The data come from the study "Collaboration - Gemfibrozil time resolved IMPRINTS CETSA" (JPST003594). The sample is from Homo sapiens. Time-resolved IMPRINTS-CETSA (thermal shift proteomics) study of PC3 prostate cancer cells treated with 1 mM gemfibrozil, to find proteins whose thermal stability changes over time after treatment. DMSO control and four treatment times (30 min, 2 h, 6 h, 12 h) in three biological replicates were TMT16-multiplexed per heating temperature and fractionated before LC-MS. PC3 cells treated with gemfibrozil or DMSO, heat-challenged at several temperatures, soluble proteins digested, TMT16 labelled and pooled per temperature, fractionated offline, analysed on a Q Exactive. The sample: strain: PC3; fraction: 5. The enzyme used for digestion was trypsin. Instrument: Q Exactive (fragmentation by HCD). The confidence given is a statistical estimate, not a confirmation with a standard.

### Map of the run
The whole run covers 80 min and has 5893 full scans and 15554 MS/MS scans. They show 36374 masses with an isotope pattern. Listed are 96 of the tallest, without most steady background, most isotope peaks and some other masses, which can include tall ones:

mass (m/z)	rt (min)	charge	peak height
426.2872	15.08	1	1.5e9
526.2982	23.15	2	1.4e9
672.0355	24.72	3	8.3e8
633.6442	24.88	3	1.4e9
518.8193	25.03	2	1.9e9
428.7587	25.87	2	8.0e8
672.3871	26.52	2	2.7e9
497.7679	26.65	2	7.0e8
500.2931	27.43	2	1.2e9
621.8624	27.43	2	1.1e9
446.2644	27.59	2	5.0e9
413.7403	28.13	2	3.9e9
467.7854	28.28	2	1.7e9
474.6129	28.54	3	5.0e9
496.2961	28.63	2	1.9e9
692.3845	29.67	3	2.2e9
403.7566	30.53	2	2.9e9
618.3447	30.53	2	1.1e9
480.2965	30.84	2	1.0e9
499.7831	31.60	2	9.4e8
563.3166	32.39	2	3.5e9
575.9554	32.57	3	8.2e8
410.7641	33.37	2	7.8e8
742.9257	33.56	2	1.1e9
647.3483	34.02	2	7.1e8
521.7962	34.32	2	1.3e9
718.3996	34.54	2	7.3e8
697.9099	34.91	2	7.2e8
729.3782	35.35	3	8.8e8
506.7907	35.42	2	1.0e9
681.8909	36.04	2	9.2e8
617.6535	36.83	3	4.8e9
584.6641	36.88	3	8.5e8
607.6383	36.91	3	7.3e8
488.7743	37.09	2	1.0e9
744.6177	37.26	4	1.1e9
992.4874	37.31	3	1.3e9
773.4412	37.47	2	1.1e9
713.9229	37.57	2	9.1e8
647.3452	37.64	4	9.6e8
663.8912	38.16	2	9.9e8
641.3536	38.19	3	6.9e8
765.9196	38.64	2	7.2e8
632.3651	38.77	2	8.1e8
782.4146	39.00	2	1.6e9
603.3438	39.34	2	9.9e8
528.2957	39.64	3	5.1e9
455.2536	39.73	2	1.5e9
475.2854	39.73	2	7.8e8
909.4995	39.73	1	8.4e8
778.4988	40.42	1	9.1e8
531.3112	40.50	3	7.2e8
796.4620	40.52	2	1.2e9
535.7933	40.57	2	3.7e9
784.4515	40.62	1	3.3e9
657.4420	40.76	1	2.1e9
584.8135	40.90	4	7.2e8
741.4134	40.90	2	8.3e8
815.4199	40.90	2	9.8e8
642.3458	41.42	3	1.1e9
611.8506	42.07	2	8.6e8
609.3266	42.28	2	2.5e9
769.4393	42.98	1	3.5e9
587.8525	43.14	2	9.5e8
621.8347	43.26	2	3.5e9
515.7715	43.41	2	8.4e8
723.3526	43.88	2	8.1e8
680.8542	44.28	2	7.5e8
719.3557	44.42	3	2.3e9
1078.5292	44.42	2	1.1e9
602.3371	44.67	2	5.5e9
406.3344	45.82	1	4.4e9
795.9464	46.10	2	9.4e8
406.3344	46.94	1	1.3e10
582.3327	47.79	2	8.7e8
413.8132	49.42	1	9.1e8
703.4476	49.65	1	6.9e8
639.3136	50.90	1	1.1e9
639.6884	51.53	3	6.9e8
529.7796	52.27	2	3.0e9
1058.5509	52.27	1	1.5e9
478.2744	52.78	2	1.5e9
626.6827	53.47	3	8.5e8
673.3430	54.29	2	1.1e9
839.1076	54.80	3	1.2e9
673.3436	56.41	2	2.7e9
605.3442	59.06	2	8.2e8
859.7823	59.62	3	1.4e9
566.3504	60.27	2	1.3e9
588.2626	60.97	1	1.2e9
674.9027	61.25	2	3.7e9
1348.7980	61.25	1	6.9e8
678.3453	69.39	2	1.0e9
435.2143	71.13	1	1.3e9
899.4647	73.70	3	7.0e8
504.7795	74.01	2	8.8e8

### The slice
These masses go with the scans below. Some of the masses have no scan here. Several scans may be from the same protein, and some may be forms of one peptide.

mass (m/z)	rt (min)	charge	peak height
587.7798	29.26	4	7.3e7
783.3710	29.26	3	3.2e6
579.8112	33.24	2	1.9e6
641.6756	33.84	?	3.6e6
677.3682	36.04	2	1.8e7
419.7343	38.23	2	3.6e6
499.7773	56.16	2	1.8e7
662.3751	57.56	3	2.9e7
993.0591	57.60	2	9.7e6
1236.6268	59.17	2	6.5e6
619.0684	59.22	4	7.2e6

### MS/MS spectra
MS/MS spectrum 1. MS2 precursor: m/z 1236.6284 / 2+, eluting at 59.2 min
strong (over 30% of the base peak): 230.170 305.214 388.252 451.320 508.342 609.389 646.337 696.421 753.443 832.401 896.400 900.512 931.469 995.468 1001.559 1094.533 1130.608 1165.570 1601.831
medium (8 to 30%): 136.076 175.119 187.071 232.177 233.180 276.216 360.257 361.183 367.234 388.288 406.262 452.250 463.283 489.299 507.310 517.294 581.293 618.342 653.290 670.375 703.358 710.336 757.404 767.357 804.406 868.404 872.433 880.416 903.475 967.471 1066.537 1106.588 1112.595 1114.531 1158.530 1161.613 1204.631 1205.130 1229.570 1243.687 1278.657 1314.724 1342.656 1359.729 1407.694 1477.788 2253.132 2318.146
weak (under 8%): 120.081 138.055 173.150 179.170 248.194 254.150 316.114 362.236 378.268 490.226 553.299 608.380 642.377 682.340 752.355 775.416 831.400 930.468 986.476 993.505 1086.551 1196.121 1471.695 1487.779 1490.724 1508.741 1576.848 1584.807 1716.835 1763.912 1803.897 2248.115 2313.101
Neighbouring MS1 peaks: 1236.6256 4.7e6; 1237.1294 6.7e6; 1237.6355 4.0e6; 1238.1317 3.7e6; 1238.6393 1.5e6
Matches:
1) [TMTpro]-M[Oxidation]EEGEVYAIETFGSTGK[TMTpro] 99%
Protein: Methionine aminopeptidase 2 (METAP2, P50579)
Assigned peaks: imm F (120.08); imm Y (136.08); cleaved tag (305.21); internal-EEG (316.11); y1 (451.32); b1 (452.25); y2 (508.34); b2-CH4SO (517.29); a2 (553.30); b2 (581.29); y3 (609.39); b3-CH4SO (646.34); a3 (682.34); y4 (696.42); b4-CH4SO (703.36); b3 (710.34); y5 (753.44); b4 (767.36); b5-CH4SO (832.40); a5 (868.40); b5 (896.40); y6 (900.51); b6-CH4SO (931.47); a6 (967.47); b6 (995.47); y7 (1001.56); b7-CH4SO (1094.53); y8-H2O (1112.60); y8 (1130.61); b7 (1158.53); b8-CH4SO (1165.57); precursor-CH4SO^2 (1204.63); precursor-CH4SO^2+i (1205.13); b8 (1229.57); y9 (1243.69); b9-CH4SO (1278.66); y10 (1314.72); b9 (1342.66); b10-CH4SO (1407.69); b10 (1471.70); y11 (1477.79); b11-CH4SO (1508.74); y12 (1576.85)

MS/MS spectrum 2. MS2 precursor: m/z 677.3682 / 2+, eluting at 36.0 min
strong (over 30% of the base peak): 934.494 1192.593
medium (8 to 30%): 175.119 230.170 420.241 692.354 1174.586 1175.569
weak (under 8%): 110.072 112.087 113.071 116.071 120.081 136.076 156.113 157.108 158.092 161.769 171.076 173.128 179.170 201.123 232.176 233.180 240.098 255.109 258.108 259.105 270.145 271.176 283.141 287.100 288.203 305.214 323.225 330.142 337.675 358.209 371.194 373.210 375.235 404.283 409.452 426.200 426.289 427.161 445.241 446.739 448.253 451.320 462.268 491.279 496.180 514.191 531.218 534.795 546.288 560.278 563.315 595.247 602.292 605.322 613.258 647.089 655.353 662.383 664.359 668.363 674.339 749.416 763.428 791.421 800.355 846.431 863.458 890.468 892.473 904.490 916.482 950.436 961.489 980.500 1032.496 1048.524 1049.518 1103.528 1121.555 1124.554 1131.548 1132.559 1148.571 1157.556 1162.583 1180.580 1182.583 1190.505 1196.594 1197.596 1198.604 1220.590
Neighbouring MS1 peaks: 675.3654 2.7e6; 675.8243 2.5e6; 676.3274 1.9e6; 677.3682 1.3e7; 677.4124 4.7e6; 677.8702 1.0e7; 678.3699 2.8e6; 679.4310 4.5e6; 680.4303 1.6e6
Matches:
1) [TMTpro]-DANSVTSSLR 99%
Protein: eIF5-mimic protein 1 (BZW2, Q9Y6E2)
Assigned peaks: imm R-NH3 (112.09); y1-H2O (157.11); y1-NH3 (158.09); y1 (175.12); y2-NH3 (271.18); y2 (288.20); cleaved tag (305.21); y3-NH3 (358.21); y3 (375.24); b1 (420.24); y4-NH3 (445.24); y4 (462.27); b2 (491.28); y5-NH3 (546.29); y5 (563.32); b3 (605.32); y6 (662.38); a4 (664.36); precursor-H2O^2 (668.36); b4-H2O (674.34); b4 (692.35); y7 (749.42); a5 (763.43); b5 (791.42); y8-NH3 (846.43); y8 (863.46); b6 (892.47); y9-H2O (916.48); y9 (934.49); b7-H2O (961.49); b8-H2O (1048.52); b9-NH3 (1162.58)

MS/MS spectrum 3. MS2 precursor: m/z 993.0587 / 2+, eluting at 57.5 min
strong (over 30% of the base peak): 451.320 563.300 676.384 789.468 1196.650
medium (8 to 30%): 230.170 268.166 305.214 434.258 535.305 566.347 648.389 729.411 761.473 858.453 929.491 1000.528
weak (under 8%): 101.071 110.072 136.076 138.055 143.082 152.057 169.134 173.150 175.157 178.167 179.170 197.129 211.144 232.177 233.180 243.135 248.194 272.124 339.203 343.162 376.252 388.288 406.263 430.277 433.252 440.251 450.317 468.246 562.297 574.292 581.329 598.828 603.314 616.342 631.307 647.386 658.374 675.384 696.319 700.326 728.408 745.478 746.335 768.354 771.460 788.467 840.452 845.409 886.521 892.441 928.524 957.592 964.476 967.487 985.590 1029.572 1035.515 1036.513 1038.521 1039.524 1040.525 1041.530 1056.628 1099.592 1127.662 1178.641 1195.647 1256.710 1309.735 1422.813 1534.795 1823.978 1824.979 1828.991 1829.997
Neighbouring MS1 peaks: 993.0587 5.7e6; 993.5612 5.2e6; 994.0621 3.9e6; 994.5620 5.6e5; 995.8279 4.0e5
Matches:
1) [TMTpro]-EEIIPVAAEYDK[TMTpro] 99%
Protein: Medium-chain specific acyl-CoA dehydrogenase, mitochondrial (ACADM, P11310)
Assigned peaks: imm Y (136.08); internal-AA (143.08); internal-PV-CO (169.13); internal-PV (197.13); internal-IP (211.14); internal-EI (243.14); internal-PVA (268.17); internal-AAE (272.12); cleaved tag (305.21); internal-PVAA (339.20); a1 (406.26); b1 (434.26); y1 (451.32); internal-PVAAE (468.25); a2 (535.31); b2 (563.30); y2 (566.35); y8^2 (598.83); internal-PVAAEY (631.31); a3 (648.39); b3-H2O (658.37); b3 (676.38); y3 (729.41); a4 (761.47); b4-H2O (771.46); b4 (789.47); y4 (858.45); b5 (886.52); y5 (929.49); a6 (957.59); b6 (985.59); y6 (1000.53); b7 (1056.63); y7 (1099.59); b8 (1127.66); y8-H2O (1178.64); y8 (1196.65); b9 (1256.71); y9 (1309.74); y10 (1422.81); b11 (1534.80)

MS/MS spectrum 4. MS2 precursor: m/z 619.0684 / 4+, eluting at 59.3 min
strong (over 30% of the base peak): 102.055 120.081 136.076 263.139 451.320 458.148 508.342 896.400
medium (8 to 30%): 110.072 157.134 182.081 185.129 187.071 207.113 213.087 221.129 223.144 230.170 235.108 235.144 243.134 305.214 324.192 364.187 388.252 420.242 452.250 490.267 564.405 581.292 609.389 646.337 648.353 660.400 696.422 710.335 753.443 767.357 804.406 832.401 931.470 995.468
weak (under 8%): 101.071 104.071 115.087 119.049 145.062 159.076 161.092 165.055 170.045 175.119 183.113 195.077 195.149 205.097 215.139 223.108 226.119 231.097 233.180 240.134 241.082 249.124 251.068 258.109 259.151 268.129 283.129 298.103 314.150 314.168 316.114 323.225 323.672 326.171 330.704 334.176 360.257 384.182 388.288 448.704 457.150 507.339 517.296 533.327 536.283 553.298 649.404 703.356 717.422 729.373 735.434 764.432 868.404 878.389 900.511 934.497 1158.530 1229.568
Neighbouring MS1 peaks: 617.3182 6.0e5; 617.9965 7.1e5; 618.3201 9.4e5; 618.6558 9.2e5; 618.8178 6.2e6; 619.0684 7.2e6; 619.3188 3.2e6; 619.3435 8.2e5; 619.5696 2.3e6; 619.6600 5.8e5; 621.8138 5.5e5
Matches:
1) [TMTpro]-M[Oxidation]EEGEVYAIETFGSTGK[TMTpro] selected as M+1 99%
Protein: Methionine aminopeptidase 2 (METAP2, P50579)
Assigned peaks: imm E (102.06); imm F (120.08); imm Y (136.08); internal-GS (145.06); internal-AI-CO (157.13); internal-TG (159.08); internal-AI (185.13); internal-EG (187.07); internal-FG (205.10); internal-YA-CO (207.11); internal-ET-H2O (213.09); internal-IE-CO (215.14); internal-TF-CO (221.13); internal-ET (231.10); internal-YA (235.11); internal-VY-CO (235.14); internal-IE (243.13); internal-TF (249.12); internal-VY (263.14); internal-EEG-H2O (298.10); cleaved tag (305.21); internal-EEG (316.11); internal-VYA (334.18); y1 (451.32); b1 (452.25); y2 (508.34); b2-CH4SO (517.30); a2 (553.30); b2 (581.29); y3 (609.39); b3-CH4SO (646.34); y4 (696.42); b4-CH4SO (703.36); b3 (710.34); y5-H2O (735.43); y5 (753.44); b4 (767.36); b5-CH4SO (832.40); a5 (868.40); b5-H2O (878.39); b5 (896.40); y6 (900.51); b6-CH4SO (931.47); b6 (995.47); b7 (1158.53); b8 (1229.57)

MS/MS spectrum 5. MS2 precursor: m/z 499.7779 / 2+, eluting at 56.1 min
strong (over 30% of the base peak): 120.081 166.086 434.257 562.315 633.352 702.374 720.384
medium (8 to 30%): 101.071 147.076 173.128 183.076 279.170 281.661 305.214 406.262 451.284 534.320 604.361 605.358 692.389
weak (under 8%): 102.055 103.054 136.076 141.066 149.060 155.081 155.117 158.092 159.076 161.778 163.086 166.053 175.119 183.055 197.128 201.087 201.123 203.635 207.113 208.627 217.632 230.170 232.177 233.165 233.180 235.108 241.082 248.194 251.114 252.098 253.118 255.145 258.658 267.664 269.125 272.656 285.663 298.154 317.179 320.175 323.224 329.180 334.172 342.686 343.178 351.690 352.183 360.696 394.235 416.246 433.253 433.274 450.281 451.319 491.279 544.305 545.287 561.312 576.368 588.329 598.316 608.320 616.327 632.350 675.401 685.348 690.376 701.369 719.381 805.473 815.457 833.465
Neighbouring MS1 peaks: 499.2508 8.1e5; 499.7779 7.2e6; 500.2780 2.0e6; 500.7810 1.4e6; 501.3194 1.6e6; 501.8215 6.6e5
Matches:
1) [TMTpro]-EGIAASF 98%
Protein: eIF5-mimic protein 1 (BZW2, Q9Y6E2)
Assigned peaks: imm E (102.06); imm F (120.08); y1 (166.09); y2-H2O (235.11); y2 (253.12); cleaved tag (305.21); a1 (406.26); b1 (434.26); b2 (491.28); a3 (576.37); b3 (604.36); b4 (675.40); a6 (805.47); b6-H2O (815.46); b6 (833.47)

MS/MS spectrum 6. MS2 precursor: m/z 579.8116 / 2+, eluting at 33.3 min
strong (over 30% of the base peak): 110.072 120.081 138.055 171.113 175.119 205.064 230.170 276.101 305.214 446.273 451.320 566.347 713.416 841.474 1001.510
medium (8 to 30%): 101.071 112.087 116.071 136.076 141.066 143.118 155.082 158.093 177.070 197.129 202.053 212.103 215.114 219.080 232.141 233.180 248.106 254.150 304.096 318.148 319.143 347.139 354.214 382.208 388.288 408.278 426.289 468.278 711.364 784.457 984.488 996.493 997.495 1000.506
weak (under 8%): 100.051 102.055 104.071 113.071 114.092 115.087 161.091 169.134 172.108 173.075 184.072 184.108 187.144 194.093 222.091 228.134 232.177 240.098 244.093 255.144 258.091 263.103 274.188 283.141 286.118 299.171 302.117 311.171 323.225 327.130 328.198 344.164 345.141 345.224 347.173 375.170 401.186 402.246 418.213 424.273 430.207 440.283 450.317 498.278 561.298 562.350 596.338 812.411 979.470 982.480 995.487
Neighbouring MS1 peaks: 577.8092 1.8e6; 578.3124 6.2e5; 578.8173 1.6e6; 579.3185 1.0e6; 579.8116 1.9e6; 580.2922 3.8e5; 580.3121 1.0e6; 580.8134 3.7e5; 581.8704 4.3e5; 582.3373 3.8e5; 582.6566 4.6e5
Matches:
1) VAM[Oxidation]GAFDK[TMTpro] 99%
Protein: Medium-chain specific acyl-CoA dehydrogenase, mitochondrial (ACADM, P11310)
Assigned peaks: imm F (120.08); a2 (143.12); b2 (171.11); b3-CH4SO (254.15); internal-AM[Oxidation]G (276.10); cleaved tag (305.21); b4-CH4SO (311.17); b3 (318.15); internal-AM[Oxidation]GA (347.14); a4 (347.17); b4 (375.17); b5-CH4SO (382.21); y1 (451.32); y2 (566.35); y3 (713.42); y4 (784.46); y5 (841.47)

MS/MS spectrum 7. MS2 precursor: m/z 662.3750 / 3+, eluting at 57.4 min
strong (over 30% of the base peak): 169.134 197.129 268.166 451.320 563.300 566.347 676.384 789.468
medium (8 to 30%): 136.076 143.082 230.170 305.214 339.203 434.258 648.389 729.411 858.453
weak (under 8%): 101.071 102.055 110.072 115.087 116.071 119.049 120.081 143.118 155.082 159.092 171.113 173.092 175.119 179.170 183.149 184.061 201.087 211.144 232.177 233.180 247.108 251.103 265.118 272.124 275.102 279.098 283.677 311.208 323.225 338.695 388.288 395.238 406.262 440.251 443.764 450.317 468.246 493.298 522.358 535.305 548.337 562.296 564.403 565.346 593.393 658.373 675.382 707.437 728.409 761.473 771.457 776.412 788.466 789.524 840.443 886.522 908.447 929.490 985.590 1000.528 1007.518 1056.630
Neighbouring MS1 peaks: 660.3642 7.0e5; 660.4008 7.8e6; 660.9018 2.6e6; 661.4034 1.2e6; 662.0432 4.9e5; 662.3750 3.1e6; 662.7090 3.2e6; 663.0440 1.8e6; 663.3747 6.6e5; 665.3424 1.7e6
The same neutral mass as scan 3, at another charge and at about the same time. Recurring here: scan 3's b6, b7, y1, y2, y3, y4, y5 and y6.
Matches:
1) [TMTpro]-EEIIPVAAEYDK[TMTpro] 99%
Protein: Medium-chain specific acyl-CoA dehydrogenase, mitochondrial (ACADM, P11310)
Assigned peaks: imm E (102.06); internal-AA-CO (115.09); imm Y (136.08); internal-AA (143.08); internal-VA-CO (143.12); internal-PV-CO (169.13); internal-VA (171.11); internal-AE-CO (173.09); internal-IP-CO (183.15); internal-PV (197.13); internal-AE (201.09); internal-IP (211.14); internal-YD-CO (251.10); internal-PVA (268.17); internal-AAE (272.12); internal-YD (279.10); y2^2 (283.68); cleaved tag (305.21); internal-PVAA (339.20); a1 (406.26); b1 (434.26); y1 (451.32); internal-PVAAE (468.25); a2 (535.31); y2-H2O (548.34); b2 (563.30); y2 (566.35); a3 (648.39); b3-H2O (658.37); b3 (676.38); y3 (729.41); a4 (761.47); b4-H2O (771.46); b4 (789.47); y4-H2O (840.44); y4 (858.45); b5 (886.52); y5 (929.49); b6 (985.59); y6 (1000.53); b7 (1056.63)

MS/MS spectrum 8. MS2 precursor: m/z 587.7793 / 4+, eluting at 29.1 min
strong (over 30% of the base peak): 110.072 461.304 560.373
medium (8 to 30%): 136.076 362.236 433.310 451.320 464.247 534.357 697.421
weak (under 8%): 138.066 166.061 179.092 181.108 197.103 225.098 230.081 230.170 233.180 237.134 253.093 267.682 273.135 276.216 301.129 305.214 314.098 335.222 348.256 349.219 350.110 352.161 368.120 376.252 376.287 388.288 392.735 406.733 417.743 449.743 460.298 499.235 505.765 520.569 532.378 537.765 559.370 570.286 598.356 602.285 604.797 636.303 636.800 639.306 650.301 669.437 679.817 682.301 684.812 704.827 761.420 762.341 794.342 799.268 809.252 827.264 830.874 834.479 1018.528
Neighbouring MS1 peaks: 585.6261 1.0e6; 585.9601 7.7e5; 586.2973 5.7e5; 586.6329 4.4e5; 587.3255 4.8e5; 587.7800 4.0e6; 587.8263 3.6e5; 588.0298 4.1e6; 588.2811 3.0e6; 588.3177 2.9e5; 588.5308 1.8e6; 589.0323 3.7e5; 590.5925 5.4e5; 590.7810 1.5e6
Matches:
1) [TMTpro]-GVVHDDM[Oxidation]EC[Carbamidomethyl]SHYM[Oxidation]K[TMTpro] 99%
Protein: Methionine aminopeptidase 2 (METAP2, P50579)
Assigned peaks: imm H (110.07); imm Y (136.08); internal-SH-CO (197.10); internal-SH (225.10); internal-VH (237.13); internal-HD (253.09); internal-HY-CO (273.14); internal-HY (301.13); cleaved tag (305.21); b4^2 (349.22); internal-VHD (352.16); b1 (362.24); internal-HDD (368.12); b5^2 (406.73); y4-CH4SO^2 (417.74); a2 (433.31); y4^2 (449.74); y1 (451.32); b2 (461.30); b6^2 (464.25); a3 (532.38); y2-CH4SO (534.36); b7^2 (537.77); b3 (560.37); y2 (598.36); b8^2 (602.29); b9^2 (682.30); y3-CH4SO (697.42); y3 (761.42); b11^2 (794.34); y4-CH4SO (834.48)

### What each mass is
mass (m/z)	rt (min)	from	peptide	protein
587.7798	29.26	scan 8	[TMTpro]-GVVHDDM[Oxidation]EC[Carbamidomethyl]SHYM[Oxidation]K[TMTpro]	METAP2
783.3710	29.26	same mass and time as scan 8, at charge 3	[TMTpro]-GVVHDDM[Oxidation]EC[Carbamidomethyl]SHYM[Oxidation]K[TMTpro]	METAP2
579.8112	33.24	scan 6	VAM[Oxidation]GAFDK[TMTpro]	ACADM
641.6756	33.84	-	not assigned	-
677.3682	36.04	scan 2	[TMTpro]-DANSVTSSLR	BZW2
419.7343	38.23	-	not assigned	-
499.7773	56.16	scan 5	[TMTpro]-EGIAASF	BZW2
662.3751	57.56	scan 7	[TMTpro]-EEIIPVAAEYDK[TMTpro]	ACADM
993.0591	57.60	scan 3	[TMTpro]-EEIIPVAAEYDK[TMTpro]	ACADM
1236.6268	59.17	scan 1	[TMTpro]-M[Oxidation]EEGEVYAIETFGSTGK[TMTpro]	METAP2
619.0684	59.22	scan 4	[TMTpro]-M[Oxidation]EEGEVYAIETFGSTGK[TMTpro] selected as M+1	METAP2

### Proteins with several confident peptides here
- Scans 1, 4 and 8: 2 peptides of Methionine aminopeptidase 2 (METAP2, P50579). These scans cover residues 355-385 of its 478 residues.
- Scans 2 and 5: 2 peptides of eIF5-mimic protein 1 (BZW2, Q9Y6E2). These scans cover residues 180-186 and 199-208 of its 419 residues.
- Scans 3, 6 and 7: 2 peptides of Medium-chain specific acyl-CoA dehydrogenase, mitochondrial (ACADM, P11310). These scans cover residues 58-69 and 272-279 of its 421 residues.